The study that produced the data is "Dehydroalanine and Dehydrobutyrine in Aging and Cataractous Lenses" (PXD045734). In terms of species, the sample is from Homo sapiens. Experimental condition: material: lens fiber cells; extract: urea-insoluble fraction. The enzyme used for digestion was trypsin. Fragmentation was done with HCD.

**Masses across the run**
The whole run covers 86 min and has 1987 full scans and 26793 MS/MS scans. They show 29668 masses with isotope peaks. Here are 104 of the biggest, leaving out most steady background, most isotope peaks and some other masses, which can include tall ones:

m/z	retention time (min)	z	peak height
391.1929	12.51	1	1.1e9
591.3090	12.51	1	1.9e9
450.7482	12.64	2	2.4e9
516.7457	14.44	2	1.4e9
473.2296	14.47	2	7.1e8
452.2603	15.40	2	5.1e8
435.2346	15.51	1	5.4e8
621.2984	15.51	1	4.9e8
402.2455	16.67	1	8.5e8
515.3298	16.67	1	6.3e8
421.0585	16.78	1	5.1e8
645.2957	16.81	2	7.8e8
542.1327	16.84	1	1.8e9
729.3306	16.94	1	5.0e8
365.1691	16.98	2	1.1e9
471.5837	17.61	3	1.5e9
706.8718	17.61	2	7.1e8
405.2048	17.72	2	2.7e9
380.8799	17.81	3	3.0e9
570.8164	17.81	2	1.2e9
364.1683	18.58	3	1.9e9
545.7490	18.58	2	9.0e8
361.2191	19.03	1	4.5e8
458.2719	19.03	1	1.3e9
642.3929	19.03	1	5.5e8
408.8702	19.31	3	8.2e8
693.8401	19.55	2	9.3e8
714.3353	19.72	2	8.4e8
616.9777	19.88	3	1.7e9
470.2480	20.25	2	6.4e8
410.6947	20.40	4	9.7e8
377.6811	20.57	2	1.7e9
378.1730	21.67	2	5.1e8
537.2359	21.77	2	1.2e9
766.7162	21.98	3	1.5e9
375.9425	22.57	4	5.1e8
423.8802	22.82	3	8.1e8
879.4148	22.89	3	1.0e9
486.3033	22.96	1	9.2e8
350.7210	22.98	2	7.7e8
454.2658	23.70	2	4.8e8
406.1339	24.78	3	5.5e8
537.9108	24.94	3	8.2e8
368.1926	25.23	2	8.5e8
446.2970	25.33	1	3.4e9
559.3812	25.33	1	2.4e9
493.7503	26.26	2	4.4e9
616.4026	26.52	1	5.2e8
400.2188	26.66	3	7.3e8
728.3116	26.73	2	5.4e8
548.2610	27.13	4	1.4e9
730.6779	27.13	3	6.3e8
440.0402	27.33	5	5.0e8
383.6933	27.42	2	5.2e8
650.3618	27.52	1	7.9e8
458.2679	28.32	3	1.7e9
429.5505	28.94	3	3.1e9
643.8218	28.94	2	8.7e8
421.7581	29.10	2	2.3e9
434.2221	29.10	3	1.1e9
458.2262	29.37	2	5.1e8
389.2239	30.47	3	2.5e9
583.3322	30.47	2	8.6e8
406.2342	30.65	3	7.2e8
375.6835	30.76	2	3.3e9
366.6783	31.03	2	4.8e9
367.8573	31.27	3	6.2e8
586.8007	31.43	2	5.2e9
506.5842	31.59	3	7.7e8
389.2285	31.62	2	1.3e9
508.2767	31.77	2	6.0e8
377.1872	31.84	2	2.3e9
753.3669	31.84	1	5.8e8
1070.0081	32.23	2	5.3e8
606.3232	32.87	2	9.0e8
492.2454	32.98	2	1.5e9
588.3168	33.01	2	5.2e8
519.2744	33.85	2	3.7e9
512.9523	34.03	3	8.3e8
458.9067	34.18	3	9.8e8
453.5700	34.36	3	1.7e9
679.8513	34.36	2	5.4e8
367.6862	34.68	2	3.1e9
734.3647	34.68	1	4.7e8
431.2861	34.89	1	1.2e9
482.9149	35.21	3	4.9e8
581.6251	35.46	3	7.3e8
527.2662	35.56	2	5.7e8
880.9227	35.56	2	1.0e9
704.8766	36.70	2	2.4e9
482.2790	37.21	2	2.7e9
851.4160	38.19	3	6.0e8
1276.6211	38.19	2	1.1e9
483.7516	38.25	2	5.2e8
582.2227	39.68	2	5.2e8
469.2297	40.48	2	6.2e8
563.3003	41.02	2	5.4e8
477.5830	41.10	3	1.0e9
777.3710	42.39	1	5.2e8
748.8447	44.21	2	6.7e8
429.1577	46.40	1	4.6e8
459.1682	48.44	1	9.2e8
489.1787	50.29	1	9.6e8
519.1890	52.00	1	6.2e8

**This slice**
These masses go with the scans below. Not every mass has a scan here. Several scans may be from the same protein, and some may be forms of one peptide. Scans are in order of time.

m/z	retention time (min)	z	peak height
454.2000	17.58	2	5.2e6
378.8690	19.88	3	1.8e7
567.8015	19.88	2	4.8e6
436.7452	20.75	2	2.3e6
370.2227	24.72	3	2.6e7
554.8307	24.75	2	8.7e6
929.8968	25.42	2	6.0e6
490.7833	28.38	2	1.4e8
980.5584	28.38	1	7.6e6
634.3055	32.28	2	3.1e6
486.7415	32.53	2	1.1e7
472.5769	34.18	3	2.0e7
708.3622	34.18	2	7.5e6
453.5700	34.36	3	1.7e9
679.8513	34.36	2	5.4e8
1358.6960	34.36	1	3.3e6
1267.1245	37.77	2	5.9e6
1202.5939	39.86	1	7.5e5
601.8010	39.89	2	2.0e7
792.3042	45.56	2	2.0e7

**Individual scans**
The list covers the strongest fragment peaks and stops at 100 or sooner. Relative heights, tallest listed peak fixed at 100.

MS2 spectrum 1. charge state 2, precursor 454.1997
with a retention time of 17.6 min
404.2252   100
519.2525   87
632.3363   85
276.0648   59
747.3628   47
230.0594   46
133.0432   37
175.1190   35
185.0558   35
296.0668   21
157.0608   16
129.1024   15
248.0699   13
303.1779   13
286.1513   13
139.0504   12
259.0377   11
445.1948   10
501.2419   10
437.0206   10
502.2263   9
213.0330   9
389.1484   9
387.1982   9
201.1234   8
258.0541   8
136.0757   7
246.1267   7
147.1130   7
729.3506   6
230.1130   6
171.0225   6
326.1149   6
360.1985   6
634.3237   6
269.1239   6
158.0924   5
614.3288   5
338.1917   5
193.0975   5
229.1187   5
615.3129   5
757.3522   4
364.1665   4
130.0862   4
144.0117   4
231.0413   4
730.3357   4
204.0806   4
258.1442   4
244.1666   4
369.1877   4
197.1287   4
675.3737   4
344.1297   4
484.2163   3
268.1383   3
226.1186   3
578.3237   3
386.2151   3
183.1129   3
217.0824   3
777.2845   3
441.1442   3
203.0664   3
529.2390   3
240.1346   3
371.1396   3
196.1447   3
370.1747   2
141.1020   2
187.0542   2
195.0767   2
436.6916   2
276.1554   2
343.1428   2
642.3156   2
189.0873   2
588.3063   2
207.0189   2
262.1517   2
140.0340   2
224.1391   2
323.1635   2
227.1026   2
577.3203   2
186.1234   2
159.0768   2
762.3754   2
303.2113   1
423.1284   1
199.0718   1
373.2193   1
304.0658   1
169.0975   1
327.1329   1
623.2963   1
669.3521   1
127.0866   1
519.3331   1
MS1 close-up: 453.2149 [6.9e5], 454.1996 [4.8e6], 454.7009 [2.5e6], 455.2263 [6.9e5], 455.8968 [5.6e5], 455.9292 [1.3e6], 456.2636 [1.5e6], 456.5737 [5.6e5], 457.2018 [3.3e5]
Fragment assignments: 133.0432 is a1 | 158.0924 is y1-NH3 | 175.1190 is y1 | 189.0873 is internal DT-CO | 199.0718 is internal DT-H2O | 201.1234 is internal DL-CO | 217.0824 is internal DT | 229.1187 is internal DL | 230.1130 is internal TQ | 248.0699 is a2 | 258.0541 is b2-H2O | 276.0648 is b2 | 286.1513 is y2-NH3 | 303.1779 is y2 | 371.1396 is b3-H2O | 386.2151 is y3-H2O | 387.1982 is y3-NH3 | 389.1484 is b3 | 404.2252 is y3 | 445.1948 is precursor-H2O++ | 501.2419 is y4-H2O | 502.2263 is y4-NH3 | 519.2525 is y4 | 614.3288 is y5-H2O | 615.3129 is y5-NH3 | 632.3363 is y5 | 729.3506 is y6-H2O | 730.3357 is y6-NH3 | 747.3628 is y6
Candidate: C[Carbamidomethyl]DLDTQR
Confidence in the match: firm, 99%
Lower-ranked matches: -
Protein: Ras-related protein Rab-39B (RAB39B, Q96DA2)

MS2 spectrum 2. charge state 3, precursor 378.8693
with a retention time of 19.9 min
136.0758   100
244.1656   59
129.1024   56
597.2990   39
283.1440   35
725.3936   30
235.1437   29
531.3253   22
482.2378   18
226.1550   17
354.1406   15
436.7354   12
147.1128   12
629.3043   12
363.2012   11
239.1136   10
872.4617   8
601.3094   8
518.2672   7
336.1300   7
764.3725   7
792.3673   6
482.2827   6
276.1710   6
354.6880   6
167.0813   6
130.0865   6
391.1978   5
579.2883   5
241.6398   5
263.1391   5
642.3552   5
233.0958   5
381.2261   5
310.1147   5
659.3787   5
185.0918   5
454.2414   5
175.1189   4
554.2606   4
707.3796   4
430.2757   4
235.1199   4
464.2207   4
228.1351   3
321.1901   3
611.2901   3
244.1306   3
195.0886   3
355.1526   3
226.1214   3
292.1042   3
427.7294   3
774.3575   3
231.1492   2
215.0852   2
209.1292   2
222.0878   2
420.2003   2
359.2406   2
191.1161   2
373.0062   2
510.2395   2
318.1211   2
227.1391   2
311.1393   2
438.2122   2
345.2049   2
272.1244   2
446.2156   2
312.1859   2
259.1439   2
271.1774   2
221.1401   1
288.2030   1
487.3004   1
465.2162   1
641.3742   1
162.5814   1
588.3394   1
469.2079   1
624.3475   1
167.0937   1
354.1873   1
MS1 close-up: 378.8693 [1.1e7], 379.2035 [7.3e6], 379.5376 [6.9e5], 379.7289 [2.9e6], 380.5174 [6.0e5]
Fragment assignments: 129.1024 is y1-H2O | 130.0865 is y1-NH3 | 136.0758 is Imm-Y | 147.1128 is y1 | 191.1161 is y3++ | 226.1550 is y2-H2O | 227.1391 is y2-NH3 | 235.1199 is internal HP | 235.1437 is a2 | 239.1136 is internal TH | 241.6398 is y4++ | 244.1306 is internal KD | 244.1656 is y2 | 263.1391 is b2 | 276.1710 is internal FK | 283.1440 is internal YF-CO | 311.1393 is internal YF | 336.1300 is internal DTH-H2O | 354.1406 is internal DTH | 354.6880 is y6-NH3++ | 363.2012 is y6++ | 381.2261 is y3 | 391.1978 is internal FKD | 427.7294 is y7-H2O++ | 436.7354 is y7++ | 482.2378 is internal KDTH | 518.2672 is y8++ | 554.2606 is internal YFKD | 579.2883 is y5-H2O | 597.2990 is y5 | 707.3796 is y6-H2O | 725.3936 is y6 | 872.4617 is y7
Candidate: VYFKDTHPK
Confidence in the match: firm, 99%
Lower-ranked matches: -
Protein: NADH-cytochrome b5 reductase 3 (CYB5R3, P00387)

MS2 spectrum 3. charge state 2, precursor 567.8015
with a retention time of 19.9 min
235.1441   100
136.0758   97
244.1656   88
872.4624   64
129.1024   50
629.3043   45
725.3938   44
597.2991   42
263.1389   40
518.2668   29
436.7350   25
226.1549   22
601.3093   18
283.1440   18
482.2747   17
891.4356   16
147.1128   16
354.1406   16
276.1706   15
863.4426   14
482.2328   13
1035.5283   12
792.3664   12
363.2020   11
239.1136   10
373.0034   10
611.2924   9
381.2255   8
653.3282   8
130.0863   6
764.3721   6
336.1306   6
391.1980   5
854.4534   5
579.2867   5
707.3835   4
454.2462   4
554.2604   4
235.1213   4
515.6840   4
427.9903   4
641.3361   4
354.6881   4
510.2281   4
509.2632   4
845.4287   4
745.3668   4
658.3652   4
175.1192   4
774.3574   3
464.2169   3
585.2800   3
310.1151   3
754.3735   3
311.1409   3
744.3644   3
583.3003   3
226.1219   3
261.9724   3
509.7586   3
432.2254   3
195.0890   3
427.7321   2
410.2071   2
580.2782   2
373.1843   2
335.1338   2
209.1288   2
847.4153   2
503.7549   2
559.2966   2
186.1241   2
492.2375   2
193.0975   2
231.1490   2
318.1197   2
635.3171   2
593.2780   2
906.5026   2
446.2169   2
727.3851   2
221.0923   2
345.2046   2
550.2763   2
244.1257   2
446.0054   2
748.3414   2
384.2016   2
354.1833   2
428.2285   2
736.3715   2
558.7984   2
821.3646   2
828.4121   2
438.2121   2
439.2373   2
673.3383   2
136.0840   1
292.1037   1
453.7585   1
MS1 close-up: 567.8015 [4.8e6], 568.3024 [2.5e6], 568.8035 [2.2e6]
The same neutral mass as scan 2, in a different charge state and at about the same time. Recurring here: that scan's y2, y3, y5, y6, y6++, y7, y7++ and y8++.
Fragment assignments: 129.1024 is y1-H2O | 130.0863 is y1-NH3 | 136.0758 is Imm-Y | 147.1128 is y1 | 226.1549 is y2-H2O | 235.1213 is internal HP | 235.1441 is a2 | 239.1136 is internal TH | 244.1656 is y2 | 263.1389 is b2 | 276.1706 is internal FK | 283.1440 is internal YF-CO | 311.1409 is internal YF | 336.1306 is internal DTH-H2O | 354.1406 is internal DTH | 354.6881 is y6-NH3++ | 363.2020 is y6++ | 381.2255 is y3 | 391.1980 is internal FKD | 410.2071 is b3 | 427.7321 is y7-H2O++ | 436.7350 is y7++ | 439.2373 is internal YFK | 446.2169 is b7++ | 482.2328 is internal KDTH | 482.2747 is y4 | 509.2632 is y8-H2O++ | 509.7586 is y8-NH3++ | 518.2668 is y8++ | 554.2604 is internal YFKD | 558.7984 is precursor-H2O++ | 559.2966 is precursor-H2O++ 13C | 579.2867 is y5-H2O | 580.2782 is y5-NH3 | 597.2991 is y5 | 635.3171 is b5-H2O | 653.3282 is b5 | 707.3835 is y6-H2O | 725.3938 is y6 | 736.3715 is b6-H2O | 754.3735 is b6 | 854.4534 is y7-H2O | 863.4426 is a7 | 872.4624 is y7 | 891.4356 is b7 | 1035.5283 is y8
Candidate: VYFKDTHPK
Confidence in the match: firm, 99%
Lower-ranked matches: -
Protein: NADH-cytochrome b5 reductase 3 (CYB5R3, P00387)

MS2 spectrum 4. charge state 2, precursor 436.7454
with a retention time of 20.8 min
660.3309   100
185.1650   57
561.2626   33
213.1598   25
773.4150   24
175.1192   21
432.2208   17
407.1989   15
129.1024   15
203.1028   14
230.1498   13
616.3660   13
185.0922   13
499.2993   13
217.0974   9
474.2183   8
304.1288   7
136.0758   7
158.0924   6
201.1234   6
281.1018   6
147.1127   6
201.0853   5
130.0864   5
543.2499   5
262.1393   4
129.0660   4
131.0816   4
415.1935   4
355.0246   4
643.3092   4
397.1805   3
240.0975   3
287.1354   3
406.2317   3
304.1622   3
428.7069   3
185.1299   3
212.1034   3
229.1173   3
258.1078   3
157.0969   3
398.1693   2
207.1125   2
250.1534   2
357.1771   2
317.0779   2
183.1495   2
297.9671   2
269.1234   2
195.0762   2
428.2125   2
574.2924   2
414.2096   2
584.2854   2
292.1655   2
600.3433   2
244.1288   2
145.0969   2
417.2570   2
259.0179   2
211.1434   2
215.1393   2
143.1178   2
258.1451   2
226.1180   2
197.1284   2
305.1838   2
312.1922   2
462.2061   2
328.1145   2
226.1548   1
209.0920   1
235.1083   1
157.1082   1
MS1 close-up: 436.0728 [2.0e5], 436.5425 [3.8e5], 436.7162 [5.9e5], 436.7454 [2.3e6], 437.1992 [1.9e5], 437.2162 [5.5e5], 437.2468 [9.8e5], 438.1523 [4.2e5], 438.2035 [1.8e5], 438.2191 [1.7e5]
Fragment assignments: 157.1082 is y1-H2O | 158.0924 is y1-NH3 | 175.1192 is y1 | 185.1650 is a2 | 201.1234 is internal VE-CO | 213.1598 is b2 | 229.1173 is internal VE | 240.0975 is internal EQ-H2O | 258.1078 is internal EQ | 287.1354 is y2-NH3 | 304.1622 is y2 | 357.1771 is internal VEQ | 414.2096 is y3-H2O | 415.1935 is y3-NH3 | 432.2208 is y3 | 543.2499 is y4-H2O | 561.2626 is y4 | 643.3092 is y5-NH3 | 660.3309 is y5 | 773.4150 is y6
Candidate: VLVEQER
Confidence in the match: firm, 99%
Lower-ranked matches: -
Protein: Sickle tail protein homolog (KIAA1217, Q5T5P2)

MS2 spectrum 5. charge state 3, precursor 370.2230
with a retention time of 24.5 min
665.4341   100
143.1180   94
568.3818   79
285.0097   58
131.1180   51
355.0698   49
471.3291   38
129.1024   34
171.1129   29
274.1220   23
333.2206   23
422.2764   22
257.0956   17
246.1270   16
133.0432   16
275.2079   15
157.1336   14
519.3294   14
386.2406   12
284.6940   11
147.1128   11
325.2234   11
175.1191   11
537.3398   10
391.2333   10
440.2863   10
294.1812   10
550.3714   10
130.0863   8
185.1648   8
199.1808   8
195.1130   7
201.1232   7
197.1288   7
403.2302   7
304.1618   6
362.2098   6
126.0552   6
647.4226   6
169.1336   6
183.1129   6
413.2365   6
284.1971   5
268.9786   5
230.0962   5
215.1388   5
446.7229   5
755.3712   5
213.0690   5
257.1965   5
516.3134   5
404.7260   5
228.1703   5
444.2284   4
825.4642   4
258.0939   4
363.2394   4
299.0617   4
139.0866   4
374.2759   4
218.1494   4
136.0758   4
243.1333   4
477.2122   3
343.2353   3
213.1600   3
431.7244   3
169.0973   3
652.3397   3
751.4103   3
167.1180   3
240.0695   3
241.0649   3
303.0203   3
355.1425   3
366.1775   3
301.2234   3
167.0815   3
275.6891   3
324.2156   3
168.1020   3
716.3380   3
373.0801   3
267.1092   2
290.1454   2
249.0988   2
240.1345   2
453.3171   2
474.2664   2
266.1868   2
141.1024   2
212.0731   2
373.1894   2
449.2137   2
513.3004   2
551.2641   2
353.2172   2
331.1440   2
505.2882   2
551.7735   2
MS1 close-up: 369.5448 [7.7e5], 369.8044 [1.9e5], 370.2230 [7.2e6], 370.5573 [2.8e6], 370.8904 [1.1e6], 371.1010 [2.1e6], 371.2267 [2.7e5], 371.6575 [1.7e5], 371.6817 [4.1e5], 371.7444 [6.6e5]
Fragment assignments: 129.1024 is y1-H2O | 130.0863 is y1-NH3 | 133.0432 is Imm-C(cam) | 143.1180 is a2 | 147.1128 is y1 | 167.1180 is internal PP-CO | 169.1336 is internal PV-CO | 171.1129 is b2 | 185.1648 is internal VL-CO | 195.1130 is internal PP | 197.1288 is internal PV | 213.1600 is internal VL | 228.1703 is internal VK | 246.1270 is internal LC[Carbamidomethyl]-CO | 257.1965 is y2-H2O | 266.1868 is b3-H2O | 274.1220 is internal LC[Carbamidomethyl] | 275.2079 is y2 | 284.1971 is b3 | 284.6940 is y5++ | 294.1812 is internal PPV | 325.2234 is internal PVK | 333.2206 is y6++ | 355.1425 is internal C[Carbamidomethyl]PP | 373.1894 is internal VLC[Carbamidomethyl] | 374.2759 is y3 | 391.2333 is internal PPPV | 404.7260 is y7-NH3++ | 413.2365 is y7++ | 422.2764 is internal PPVK | 444.2284 is b4 | 453.3171 is y4-H2O | 471.3291 is y4 | 519.3294 is internal PPPVK | 568.3818 is y5 | 665.4341 is y6 | 825.4642 is y7
Candidate: AVLC[Carbamidomethyl]PPPVKK
Confidence in the match: firm, 99%
Lower-ranked matches: -
Protein: Ras-related C3 botulinum toxin substrate 1 (RAC1, P63000) (or a close relative)

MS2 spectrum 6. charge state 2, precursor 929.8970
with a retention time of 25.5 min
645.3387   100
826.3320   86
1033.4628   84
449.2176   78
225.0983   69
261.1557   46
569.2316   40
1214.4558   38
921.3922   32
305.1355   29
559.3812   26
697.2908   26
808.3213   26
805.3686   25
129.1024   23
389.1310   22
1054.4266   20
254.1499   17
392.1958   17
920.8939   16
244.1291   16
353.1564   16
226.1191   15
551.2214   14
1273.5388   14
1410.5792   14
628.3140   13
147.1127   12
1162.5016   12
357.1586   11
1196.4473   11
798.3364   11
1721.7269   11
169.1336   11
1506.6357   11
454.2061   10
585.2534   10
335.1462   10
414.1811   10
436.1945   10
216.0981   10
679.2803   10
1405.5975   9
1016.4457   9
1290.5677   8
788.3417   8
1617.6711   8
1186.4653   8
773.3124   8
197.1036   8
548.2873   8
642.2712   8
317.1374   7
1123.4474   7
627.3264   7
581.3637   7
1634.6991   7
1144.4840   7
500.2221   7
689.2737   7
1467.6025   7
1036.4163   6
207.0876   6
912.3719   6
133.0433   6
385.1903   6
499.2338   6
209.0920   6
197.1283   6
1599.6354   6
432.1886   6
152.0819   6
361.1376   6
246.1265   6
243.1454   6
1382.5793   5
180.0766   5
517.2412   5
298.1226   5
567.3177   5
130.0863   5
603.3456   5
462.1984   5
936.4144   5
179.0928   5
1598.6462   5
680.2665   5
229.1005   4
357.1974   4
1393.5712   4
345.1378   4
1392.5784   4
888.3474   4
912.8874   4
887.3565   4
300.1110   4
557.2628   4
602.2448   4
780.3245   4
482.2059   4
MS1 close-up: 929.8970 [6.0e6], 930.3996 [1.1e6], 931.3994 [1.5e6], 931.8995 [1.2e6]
Fragment assignments: 129.1024 is y1-H2O | 130.0863 is y1-NH3 | 133.0433 is Imm-C(cam) | 147.1127 is y1 | 169.1336 is internal PV-CO | 197.1036 is a2 | 197.1283 is internal PV | 207.0876 is b2-H2O | 216.0981 is internal SQ | 225.0983 is b2 | 229.1005 is internal PM | 243.1454 is y2-H2O | 244.1291 is y2-NH3 | 254.1499 is internal PVG | 261.1557 is y2 | 335.1462 is b3-H2O | 345.1378 is internal QTD | 353.1564 is b3 | 357.1586 is internal C[Carbamidomethyl]PV | 385.1903 is internal PVGM | 389.1310 is internal PMC[Carbamidomethyl] | 392.1958 is y3 | 414.1811 is internal C[Carbamidomethyl]PVG | 432.1886 is y4-NH3 | 436.1945 is b4-H2O | 449.2176 is y4 | 454.2061 is b4 | 462.1984 is b8++ | 499.2338 is internal PVGMN | 548.2873 is y5 | 551.2214 is b5-H2O | 569.2316 is b5 | 585.2534 is internal PMC[Carbamidomethyl]PV | 628.3140 is y6-NH3 | 642.2712 is internal PMC[Carbamidomethyl]PVG | 645.3387 is y6 | 679.2803 is b6-H2O | 680.2665 is b6-NH3 | 697.2908 is b6 | 788.3417 is y7-NH3 | 798.3364 is a7 | 805.3686 is y7 | 808.3213 is b7-H2O | 826.3320 is b7 | 920.8939 is precursor-H2O++ | 921.3922 is precursor-NH3++ | 936.4144 is y8 | 1016.4457 is y9-NH3 | 1033.4628 is y9 | 1036.4163 is b9-H2O | 1054.4266 is b9 | 1162.5016 is y10 | 1186.4653 is a10 | 1196.4473 is b10-H2O | 1214.4558 is b10 | 1273.5388 is y11-NH3 | 1290.5677 is y11 | 1382.5793 is a12 | 1392.5784 is b12-H2O | 1393.5712 is b12-H2O 13C | 1405.5975 is y12 | 1410.5792 is b12 | 1467.6025 is b13 | 1506.6357 is y13 | 1598.6462 is b14 | 1617.6711 is y14-NH3 | 1634.6991 is y14 | 1721.7269 is y15
Candidate: HSQTDQEPMC[Carbamidomethyl]PVGMNK
Confidence in the match: firm, 99%
Lower-ranked matches: -
Protein: Collagen alpha-2(IV) chain (COL4A2, P08572)

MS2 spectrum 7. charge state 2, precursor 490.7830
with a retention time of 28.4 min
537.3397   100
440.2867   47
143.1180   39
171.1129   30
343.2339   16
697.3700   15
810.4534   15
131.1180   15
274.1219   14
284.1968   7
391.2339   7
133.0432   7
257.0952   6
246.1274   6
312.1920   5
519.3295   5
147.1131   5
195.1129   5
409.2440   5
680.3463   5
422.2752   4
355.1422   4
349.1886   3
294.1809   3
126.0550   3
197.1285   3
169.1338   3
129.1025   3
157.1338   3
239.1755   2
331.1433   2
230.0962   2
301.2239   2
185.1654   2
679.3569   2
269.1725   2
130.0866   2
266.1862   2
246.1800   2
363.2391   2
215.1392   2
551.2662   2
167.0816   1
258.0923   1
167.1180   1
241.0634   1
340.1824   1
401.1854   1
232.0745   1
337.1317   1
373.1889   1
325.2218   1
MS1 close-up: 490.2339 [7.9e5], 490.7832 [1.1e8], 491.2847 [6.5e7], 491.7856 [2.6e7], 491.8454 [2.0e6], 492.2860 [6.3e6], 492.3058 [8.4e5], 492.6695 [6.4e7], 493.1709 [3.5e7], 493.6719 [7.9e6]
Compared with scan 5, the neutral mass is about 128.10 Da lighter. The peaks in common include that scan's b2, b3 and y1. Moved by the same mass, divided by the ion's charge: that scan's y3 to 246.1800 (y2 here), y4 to 343.2339 (y3 here), y5 to 440.2867 (y4 here), y6 to 537.3397 (y5 here), y6++ to 269.1725 (y5++ here).
Fragment assignments: 129.1025 is y1-H2O | 130.0866 is y1-NH3 | 133.0432 is Imm-C(cam) | 143.1180 is a2 | 147.1131 is y1 | 167.1180 is internal PP-CO | 169.1338 is internal PV-CO | 171.1129 is b2 | 195.1129 is internal PP | 197.1285 is internal PV | 230.0962 is internal C[Carbamidomethyl]P-CO | 246.1274 is internal LC[Carbamidomethyl]-CO | 246.1800 is y2 | 258.0923 is internal C[Carbamidomethyl]P | 266.1862 is b3-H2O | 269.1725 is y5++ | 274.1219 is internal LC[Carbamidomethyl] | 284.1968 is b3 | 294.1809 is internal PPV | 325.2218 is y3-H2O | 343.2339 is y3 | 349.1886 is y6++ | 355.1422 is internal C[Carbamidomethyl]PP | 373.1889 is internal VLC[Carbamidomethyl] | 391.2339 is internal PPPV | 422.2752 is y4-H2O | 440.2867 is y4 | 537.3397 is y5 | 680.3463 is y6-NH3 | 697.3700 is y6 | 810.4534 is y7
Candidate: AVLC[Carbamidomethyl]PPPVK
Confidence in the match: firm, 99%
Lower-ranked matches: -
Protein: Ras-related C3 botulinum toxin substrate 1 (RAC1, P63000) (or a close relative)

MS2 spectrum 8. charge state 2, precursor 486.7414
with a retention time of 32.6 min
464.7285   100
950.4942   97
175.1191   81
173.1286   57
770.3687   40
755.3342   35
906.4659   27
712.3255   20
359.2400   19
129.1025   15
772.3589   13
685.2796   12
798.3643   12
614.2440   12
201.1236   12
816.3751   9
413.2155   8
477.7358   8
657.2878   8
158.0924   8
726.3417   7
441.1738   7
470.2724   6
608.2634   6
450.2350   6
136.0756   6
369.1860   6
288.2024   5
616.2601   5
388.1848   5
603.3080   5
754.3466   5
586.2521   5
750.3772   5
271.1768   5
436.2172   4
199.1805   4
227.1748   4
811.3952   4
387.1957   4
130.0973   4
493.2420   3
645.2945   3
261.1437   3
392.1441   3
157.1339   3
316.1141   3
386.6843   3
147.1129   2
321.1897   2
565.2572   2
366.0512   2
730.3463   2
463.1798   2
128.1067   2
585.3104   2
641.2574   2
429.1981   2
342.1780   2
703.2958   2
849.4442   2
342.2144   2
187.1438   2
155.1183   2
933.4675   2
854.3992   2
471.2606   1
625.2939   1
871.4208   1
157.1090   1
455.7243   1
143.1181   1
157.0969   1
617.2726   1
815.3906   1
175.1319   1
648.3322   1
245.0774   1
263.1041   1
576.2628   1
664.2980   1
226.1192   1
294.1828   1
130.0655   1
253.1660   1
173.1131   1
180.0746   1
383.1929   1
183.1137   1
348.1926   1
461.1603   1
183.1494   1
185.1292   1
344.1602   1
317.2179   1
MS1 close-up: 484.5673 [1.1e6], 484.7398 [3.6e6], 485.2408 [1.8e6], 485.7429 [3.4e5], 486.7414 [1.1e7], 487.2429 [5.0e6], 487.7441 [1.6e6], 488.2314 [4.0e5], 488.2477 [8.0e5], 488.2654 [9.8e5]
Fragment assignments: 157.1090 is y1-H2O | 158.0924 is y1-NH3 | 173.1286 is a2 | 175.1191 is y1 | 183.1137 is b2-H2O | 201.1236 is b2 | 271.1768 is y2-NH3 | 288.2024 is y2 | 342.2144 is y3-NH3 | 348.1926 is b3 | 359.2400 is y3 | 386.6843 is y6++ | 436.2172 is y7++ | 470.2724 is y4-H2O | 471.2606 is y4-NH3 | 477.7358 is precursor-H2O++ | 586.2521 is a5 | 608.2634 is y5-NH3 | 614.2440 is b5 | 625.2939 is y5 | 657.2878 is a6 | 685.2796 is b6 | 754.3466 is y6-H2O | 755.3342 is y6-NH3 | 770.3687 is a7 | 772.3589 is y6 | 798.3643 is b7 | 854.3992 is y7-NH3 | 871.4208 is y7
Candidate: TVFDEAIR, carrying a sodium ion in place of a proton (+21.982 Da) at an undetermined site
Confidence in the match: good, 90%
Lower-ranked matches: -
Protein: Ras-related C3 botulinum toxin substrate 1 (RAC1, P63000) (or a close relative)

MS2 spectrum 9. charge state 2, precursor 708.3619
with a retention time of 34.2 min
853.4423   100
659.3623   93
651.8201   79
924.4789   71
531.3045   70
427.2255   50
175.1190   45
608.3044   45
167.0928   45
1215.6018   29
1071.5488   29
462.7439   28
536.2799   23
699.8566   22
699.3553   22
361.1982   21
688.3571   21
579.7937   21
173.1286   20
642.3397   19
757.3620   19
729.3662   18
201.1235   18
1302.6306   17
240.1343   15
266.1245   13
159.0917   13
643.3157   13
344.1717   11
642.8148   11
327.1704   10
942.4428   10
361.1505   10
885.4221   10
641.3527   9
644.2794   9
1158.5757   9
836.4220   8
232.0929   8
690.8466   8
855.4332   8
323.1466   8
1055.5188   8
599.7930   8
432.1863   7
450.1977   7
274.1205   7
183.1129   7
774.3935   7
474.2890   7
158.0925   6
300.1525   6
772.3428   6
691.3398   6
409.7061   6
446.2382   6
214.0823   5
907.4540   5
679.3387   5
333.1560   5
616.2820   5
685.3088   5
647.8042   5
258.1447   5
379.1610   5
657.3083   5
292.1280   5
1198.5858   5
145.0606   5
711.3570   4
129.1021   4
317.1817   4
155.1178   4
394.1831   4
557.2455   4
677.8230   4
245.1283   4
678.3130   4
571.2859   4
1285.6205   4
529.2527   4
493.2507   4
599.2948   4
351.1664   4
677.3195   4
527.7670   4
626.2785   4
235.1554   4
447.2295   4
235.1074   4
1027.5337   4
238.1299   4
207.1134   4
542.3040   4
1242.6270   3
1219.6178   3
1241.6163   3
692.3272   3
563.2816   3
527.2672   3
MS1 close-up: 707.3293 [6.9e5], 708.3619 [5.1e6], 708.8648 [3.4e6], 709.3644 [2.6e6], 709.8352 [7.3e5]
Fragment assignments: 145.0606 is internal SG | 158.0925 is y1-NH3 | 159.0917 is Imm-W | 173.1286 is a2 | 175.1190 is y1 | 183.1129 is b2-H2O | 201.1235 is b2 | 207.1134 is internal SF-CO | 214.0823 is internal SGS-H2O | 232.0929 is internal SGS | 235.1074 is internal SF | 238.1299 is internal AH[Carbamidomethyl]-CO | 240.1343 is b3-H2O | 258.1447 is b3 | 266.1245 is internal AH[Carbamidomethyl] | 274.1205 is internal GSF-H2O | 292.1280 is internal GSF | 323.1466 is internal H[Carbamidomethyl]Q | 327.1704 is b4-H2O | 344.1717 is y2-NH3 | 361.1982 is y2 | 379.1610 is internal SGSF | 394.1831 is internal AH[Carbamidomethyl]Q | 427.2255 is y6++ | 462.7439 is y7++ | 493.2507 is internal H[Carbamidomethyl]QGL | 527.7670 is y8-NH3++ | 531.3045 is y4 | 536.2799 is y8++ | 563.2816 is b6 | 571.2859 is y9-NH3++ | 579.7937 is y9++ | 599.2948 is y10-H2O++ | 599.7930 is y10-NH3++ | 608.3044 is y10++ | 642.3397 is y5-NH3 | 642.8148 is y11-H2O++ | 643.3157 is y11-H2O++ 13C | 651.8201 is y11++ | 659.3623 is y5 | 699.3553 is precursor-H2O++ | 699.8566 is precursor-H2O++ 13C | 729.3662 is a7 | 757.3620 is b7 | 836.4220 is y6-NH3 | 853.4423 is y6 | 885.4221 is b8 | 907.4540 is y7-NH3 | 924.4789 is y7 | 942.4428 is b9 | 1027.5337 is a10 | 1055.5188 is b10 | 1071.5488 is y8 | 1158.5757 is y9 | 1198.5858 is y10-NH3 | 1215.6018 is y10 | 1241.6163 is b11 | 1242.6270 is b11 13C | 1302.6306 is y11
Candidate: LSGSFAH[Carbamidomethyl]QGLWR
Confidence in the match: good, 90%
Lower-ranked matches: -
Protein: Lens fiber membrane intrinsic protein (LIM2, P55344)

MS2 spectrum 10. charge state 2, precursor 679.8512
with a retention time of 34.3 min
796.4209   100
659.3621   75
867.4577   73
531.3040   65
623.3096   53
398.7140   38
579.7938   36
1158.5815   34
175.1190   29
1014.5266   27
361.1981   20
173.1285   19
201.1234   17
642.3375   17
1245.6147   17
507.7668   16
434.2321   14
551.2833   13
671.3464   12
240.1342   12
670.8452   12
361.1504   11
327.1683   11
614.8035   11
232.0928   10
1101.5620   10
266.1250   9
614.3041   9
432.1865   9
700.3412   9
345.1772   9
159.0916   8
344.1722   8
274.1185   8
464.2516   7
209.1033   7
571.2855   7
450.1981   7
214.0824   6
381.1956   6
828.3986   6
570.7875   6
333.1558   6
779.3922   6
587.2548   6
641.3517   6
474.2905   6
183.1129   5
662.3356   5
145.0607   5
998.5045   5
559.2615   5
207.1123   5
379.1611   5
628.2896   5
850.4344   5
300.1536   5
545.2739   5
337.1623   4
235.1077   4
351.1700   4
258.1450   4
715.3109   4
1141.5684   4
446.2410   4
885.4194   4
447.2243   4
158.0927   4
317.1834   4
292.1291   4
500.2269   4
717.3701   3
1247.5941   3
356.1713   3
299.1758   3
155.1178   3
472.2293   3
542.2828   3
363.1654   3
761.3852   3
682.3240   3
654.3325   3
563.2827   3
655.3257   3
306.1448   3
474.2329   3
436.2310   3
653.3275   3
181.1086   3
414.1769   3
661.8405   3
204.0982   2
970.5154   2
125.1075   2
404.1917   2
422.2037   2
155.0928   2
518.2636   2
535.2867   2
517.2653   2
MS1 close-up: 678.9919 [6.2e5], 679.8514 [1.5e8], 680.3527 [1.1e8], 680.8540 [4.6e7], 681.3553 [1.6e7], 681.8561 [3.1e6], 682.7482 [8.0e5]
Against scan 9, the neutral mass is about 57.02 Da lighter. Recurring here: that scan's b2, b3, b6, y1, y2, y4 and y5. Moved by the same mass: that scan's b7 to 700.3412, b8 to 828.3986, b9 to 885.4194, b10 to 998.5045, y6 to 796.4209.
Fragment assignments: 145.0607 is internal SG | 158.0927 is y1-NH3 | 159.0916 is Imm-W | 173.1285 is a2 | 175.1190 is y1 | 181.1086 is internal AH-CO | 183.1129 is b2-H2O | 201.1234 is b2 | 207.1123 is internal SF-CO | 209.1033 is internal AH | 214.0824 is internal SGS-H2O | 232.0928 is internal SGS | 235.1077 is internal SF | 240.1342 is b3-H2O | 258.1450 is b3 | 266.1250 is internal HQ | 274.1185 is internal GSF-H2O | 292.1291 is internal GSF | 306.1448 is internal SFA | 317.1834 is a4 | 327.1683 is b4-H2O | 337.1623 is internal AHQ | 344.1722 is y2-NH3 | 345.1772 is b4 | 356.1713 is internal FAH | 361.1981 is y2 | 363.1654 is internal GSFA | 379.1611 is internal SGSF | 398.7140 is y6++ | 434.2321 is y7++ | 436.2310 is internal HQGL | 474.2329 is b5-H2O | 507.7668 is y8++ | 531.3040 is y4 | 535.2867 is a6 | 542.2828 is y9-H2O++ | 545.2739 is b6-H2O | 551.2833 is y9++ | 563.2827 is b6 | 570.7875 is y10-H2O++ | 571.2855 is y10-NH3++ | 579.7938 is y10++ | 614.3041 is y11-H2O++ | 614.8035 is y11-H2O++ 13C | 623.3096 is y11++ | 642.3375 is y5-NH3 | 659.3621 is y5 | 670.8452 is precursor-H2O++ | 671.3464 is precursor-H2O++ 13C | 682.3240 is b7-H2O | 700.3412 is b7 | 779.3922 is y6-NH3 | 796.4209 is y6 | 828.3986 is b8 | 850.4344 is y7-NH3 | 867.4577 is y7 | 885.4194 is b9 | 970.5154 is a10 | 998.5045 is b10 | 1014.5266 is y8 | 1101.5620 is y9 | 1158.5815 is y10 | 1245.6147 is y11
Candidate: LSGSFAHQGLWR
Confidence in the match: firm, 99%
Lower-ranked matches: -
Protein: Lens fiber membrane intrinsic protein (LIM2, P55344)

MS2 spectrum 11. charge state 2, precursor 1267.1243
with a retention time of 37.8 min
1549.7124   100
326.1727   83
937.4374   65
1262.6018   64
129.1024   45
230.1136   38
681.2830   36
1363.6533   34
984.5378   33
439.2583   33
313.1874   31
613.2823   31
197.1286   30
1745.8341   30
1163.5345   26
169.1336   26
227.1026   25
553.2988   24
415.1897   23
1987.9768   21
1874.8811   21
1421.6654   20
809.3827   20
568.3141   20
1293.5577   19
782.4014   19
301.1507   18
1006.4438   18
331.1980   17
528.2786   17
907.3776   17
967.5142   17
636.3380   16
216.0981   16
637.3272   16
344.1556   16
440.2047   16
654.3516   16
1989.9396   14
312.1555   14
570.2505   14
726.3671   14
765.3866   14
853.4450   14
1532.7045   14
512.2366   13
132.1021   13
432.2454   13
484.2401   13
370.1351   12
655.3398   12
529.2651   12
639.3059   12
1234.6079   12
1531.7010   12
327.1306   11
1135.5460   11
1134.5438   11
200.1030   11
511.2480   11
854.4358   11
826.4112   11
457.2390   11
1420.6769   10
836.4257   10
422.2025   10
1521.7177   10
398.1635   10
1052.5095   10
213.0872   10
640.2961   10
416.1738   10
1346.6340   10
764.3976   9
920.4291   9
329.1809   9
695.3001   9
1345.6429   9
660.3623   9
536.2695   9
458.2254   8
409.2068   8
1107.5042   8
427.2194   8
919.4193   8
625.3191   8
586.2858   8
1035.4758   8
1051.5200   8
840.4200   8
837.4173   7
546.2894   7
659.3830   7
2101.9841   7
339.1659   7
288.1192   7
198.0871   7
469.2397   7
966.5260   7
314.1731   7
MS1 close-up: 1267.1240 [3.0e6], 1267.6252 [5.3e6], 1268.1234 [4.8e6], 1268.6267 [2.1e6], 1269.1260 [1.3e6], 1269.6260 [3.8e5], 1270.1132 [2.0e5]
Fragment assignments: none
Candidate: not identified

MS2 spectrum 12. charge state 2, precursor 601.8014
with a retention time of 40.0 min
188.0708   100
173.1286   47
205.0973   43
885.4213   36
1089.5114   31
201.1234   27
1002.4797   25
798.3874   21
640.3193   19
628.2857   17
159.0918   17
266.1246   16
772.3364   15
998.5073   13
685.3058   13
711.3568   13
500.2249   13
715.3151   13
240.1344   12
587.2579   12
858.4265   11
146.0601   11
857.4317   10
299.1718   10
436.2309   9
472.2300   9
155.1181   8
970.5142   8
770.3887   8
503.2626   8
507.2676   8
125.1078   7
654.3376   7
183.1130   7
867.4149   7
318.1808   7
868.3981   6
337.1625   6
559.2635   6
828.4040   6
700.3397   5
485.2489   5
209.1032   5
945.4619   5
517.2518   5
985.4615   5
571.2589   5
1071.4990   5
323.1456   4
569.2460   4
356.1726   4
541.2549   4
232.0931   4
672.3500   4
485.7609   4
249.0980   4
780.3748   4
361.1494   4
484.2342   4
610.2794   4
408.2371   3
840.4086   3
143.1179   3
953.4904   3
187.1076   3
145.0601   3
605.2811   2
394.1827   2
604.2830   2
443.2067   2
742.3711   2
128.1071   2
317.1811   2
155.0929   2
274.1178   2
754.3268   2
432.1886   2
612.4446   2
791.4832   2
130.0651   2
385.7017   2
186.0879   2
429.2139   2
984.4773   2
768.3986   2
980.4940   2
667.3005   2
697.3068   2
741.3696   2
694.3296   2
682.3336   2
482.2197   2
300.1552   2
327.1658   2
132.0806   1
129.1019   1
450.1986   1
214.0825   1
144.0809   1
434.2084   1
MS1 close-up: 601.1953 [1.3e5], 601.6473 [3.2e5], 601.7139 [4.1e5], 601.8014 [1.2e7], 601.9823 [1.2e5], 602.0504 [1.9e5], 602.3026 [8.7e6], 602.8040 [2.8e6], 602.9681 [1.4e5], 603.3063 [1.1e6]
Compared with scan 10, this peptide measures about 156.10 Da lighter. The peaks in common include that scan's b2, b7, b8, b9 and b10. Moved by the same mass: that scan's y2 to 205.0973 (y1 here), y5 to 503.2626 (y4 here), y6 to 640.3193 (y5 here), y7 to 711.3568 (y6 here), y8 to 858.4265 (y7 here).
Fragment assignments: 145.0601 is internal SG | 159.0918 is Imm-W | 173.1286 is a2 | 183.1130 is b2-H2O | 186.0879 is internal QG | 201.1234 is b2 | 205.0973 is y1 | 209.1032 is internal AH | 214.0825 is internal SGS-H2O | 232.0931 is internal SGS | 240.1344 is b3-H2O | 266.1246 is internal HQ | 299.1718 is internal QGL | 318.1808 is y2 | 323.1456 is internal HQG | 327.1658 is b4-H2O | 337.1625 is internal AHQ | 356.1726 is internal FAH | 394.1827 is internal AHQG | 434.2084 is b9-H2O++ | 436.2309 is internal HQGL | 443.2067 is internal SFAH | 484.2342 is internal FAHQ | 485.2489 is y4-H2O | 503.2626 is y4 | 640.3193 is y5 | 672.3500 is a7 | 682.3336 is b7-H2O | 694.3296 is y6-NH3 | 700.3397 is b7 | 711.3568 is y6 | 828.4040 is b8 | 857.4317 is a9 | 858.4265 is y7 | 867.4149 is b9-H2O | 868.3981 is b9-NH3 | 885.4213 is b9 | 945.4619 is y8 | 970.5142 is a10 | 980.4940 is b10-H2O | 984.4773 is y9-H2O | 985.4615 is y9-NH3 | 998.5073 is b10 | 1002.4797 is y9 | 1071.4990 is y10-H2O | 1089.5114 is y10
Candidate: LSGSFAHQGLW
Confidence in the match: firm, 99%
Lower-ranked matches: -
Protein: Lens fiber membrane intrinsic protein (LIM2, P55344)

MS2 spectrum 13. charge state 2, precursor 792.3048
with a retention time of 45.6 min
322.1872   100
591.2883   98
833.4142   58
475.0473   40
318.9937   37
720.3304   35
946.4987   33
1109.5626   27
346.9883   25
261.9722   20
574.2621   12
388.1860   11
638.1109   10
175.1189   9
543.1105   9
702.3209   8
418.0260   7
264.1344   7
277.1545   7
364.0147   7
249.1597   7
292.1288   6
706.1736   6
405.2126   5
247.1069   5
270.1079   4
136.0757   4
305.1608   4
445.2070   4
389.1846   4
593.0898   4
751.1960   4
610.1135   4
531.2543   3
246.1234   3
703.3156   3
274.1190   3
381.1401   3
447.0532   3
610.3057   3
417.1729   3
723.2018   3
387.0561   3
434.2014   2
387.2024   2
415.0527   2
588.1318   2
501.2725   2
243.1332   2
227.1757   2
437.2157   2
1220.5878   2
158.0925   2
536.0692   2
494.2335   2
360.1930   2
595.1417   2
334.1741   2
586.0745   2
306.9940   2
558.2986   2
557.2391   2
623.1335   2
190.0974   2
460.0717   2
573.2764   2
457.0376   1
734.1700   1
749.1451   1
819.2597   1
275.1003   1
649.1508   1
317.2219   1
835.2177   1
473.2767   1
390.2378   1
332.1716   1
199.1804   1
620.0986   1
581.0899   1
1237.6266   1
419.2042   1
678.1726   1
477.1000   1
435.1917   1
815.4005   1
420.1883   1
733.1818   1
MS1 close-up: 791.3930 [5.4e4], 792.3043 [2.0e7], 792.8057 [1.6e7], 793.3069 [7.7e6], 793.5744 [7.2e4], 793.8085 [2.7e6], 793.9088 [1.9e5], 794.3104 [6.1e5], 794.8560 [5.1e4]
Fragment assignments: none
Candidate: no confident match

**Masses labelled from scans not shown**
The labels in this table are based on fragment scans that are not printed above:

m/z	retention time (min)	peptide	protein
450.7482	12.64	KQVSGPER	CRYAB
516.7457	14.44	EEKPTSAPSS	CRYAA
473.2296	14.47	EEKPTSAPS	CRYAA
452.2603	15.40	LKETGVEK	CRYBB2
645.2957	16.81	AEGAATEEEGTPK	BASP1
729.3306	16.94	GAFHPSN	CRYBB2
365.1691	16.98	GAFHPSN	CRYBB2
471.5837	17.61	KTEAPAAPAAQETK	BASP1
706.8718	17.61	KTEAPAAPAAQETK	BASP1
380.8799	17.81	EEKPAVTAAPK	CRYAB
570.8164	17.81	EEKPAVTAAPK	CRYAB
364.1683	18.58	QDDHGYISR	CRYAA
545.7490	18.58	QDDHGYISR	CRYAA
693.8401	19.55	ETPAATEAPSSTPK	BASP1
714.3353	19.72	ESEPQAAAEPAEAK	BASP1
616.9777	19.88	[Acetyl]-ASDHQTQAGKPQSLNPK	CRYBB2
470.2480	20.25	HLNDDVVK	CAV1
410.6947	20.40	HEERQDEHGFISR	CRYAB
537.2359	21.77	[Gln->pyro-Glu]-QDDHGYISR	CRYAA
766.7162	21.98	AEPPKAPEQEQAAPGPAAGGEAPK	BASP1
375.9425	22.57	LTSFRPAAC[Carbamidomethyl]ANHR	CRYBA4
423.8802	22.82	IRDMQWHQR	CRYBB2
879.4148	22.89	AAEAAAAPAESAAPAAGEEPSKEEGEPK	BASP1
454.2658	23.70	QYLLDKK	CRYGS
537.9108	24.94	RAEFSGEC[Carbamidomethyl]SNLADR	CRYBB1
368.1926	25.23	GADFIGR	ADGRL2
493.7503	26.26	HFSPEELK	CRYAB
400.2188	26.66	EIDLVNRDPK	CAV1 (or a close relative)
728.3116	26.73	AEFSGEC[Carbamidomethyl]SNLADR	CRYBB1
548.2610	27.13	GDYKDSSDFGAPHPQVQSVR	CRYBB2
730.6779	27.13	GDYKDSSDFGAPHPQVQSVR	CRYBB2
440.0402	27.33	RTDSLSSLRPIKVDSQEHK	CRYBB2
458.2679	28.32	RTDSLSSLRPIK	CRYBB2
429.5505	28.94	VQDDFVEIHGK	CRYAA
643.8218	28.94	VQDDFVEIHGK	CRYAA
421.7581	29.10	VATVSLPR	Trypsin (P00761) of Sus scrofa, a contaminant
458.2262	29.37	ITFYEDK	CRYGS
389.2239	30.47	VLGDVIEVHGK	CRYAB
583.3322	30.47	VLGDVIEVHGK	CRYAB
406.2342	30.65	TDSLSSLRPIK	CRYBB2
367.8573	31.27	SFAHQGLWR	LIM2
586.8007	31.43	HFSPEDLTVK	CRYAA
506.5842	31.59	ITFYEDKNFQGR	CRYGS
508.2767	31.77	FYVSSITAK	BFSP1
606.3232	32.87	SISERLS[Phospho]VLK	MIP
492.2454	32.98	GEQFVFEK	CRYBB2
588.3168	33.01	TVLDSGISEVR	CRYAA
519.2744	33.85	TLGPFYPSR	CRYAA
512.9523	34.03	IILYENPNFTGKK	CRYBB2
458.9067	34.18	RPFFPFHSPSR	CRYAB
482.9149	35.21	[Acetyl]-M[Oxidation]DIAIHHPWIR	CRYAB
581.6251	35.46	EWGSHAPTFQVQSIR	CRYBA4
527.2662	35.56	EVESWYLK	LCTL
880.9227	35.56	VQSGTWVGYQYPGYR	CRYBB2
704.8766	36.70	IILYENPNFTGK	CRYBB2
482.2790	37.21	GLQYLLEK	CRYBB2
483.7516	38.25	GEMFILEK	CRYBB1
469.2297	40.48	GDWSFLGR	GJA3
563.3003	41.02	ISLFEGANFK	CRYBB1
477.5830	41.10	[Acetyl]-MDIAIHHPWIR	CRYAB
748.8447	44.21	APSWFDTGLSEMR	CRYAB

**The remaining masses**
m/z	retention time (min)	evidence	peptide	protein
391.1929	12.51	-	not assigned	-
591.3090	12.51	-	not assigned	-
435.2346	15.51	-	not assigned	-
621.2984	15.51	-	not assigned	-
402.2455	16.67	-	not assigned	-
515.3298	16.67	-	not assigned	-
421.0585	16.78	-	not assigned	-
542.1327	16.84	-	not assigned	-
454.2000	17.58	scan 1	C[Carbamidomethyl]DLDTQR	RAB39B
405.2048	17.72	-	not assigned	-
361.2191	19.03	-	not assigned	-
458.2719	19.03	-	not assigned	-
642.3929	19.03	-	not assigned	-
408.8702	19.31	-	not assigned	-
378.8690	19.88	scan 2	VYFKDTHPK	CYB5R3
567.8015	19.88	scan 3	VYFKDTHPK	CYB5R3
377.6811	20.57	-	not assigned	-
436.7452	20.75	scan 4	VLVEQER	KIAA1217
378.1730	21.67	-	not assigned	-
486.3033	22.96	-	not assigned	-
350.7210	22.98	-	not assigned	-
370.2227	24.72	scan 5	AVLC[Carbamidomethyl]PPPVKK	RAC1 (or a close relative)
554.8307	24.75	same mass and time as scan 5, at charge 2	AVLC[Carbamidomethyl]PPPVKK	RAC1 (or a close relative)
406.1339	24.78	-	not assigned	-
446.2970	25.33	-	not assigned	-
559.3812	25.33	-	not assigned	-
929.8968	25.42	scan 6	HSQTDQEPMC[Carbamidomethyl]PVGMNK	COL4A2
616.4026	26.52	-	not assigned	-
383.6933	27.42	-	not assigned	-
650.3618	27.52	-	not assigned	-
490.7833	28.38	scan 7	AVLC[Carbamidomethyl]PPPVK	RAC1 (or a close relative)
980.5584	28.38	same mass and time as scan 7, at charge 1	AVLC[Carbamidomethyl]PPPVK	RAC1 (or a close relative)
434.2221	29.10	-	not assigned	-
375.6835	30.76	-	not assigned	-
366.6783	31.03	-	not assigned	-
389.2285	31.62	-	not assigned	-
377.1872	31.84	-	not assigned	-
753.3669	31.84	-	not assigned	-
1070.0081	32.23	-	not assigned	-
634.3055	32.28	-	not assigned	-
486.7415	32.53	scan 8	TVFDEAIR + a sodium ion in place of a proton (+21.982 Da) (site open)	RAC1 (or a close relative)
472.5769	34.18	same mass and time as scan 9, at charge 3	LSGSFAH[Carbamidomethyl]QGLWR	LIM2
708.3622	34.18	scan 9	LSGSFAH[Carbamidomethyl]QGLWR	LIM2
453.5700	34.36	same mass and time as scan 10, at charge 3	LSGSFAHQGLWR	LIM2
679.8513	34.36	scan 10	LSGSFAHQGLWR	LIM2
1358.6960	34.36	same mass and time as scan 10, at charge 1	LSGSFAHQGLWR	LIM2
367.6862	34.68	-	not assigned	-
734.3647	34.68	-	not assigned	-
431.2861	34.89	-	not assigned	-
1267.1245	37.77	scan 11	not assigned	-
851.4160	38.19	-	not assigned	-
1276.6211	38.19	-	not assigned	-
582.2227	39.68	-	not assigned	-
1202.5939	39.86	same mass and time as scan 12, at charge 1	LSGSFAHQGLW	LIM2
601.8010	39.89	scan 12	LSGSFAHQGLW	LIM2
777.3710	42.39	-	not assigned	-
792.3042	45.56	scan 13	not assigned	-
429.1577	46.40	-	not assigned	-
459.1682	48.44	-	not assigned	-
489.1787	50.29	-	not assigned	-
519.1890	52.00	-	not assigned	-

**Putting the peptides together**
- Scans 5, 7 and 8: 3 peptides of Ras-related C3 botulinum toxin substrate 1 (RAC1, P63000). These scans cover residues 167-184 of its 192 residues. Each could also come from a close relative.
- Scans 9, 10 and 12: 2 peptides of Lens fiber membrane intrinsic protein (LIM2, P55344). These scans cover residues 33-44 of its 173 residues.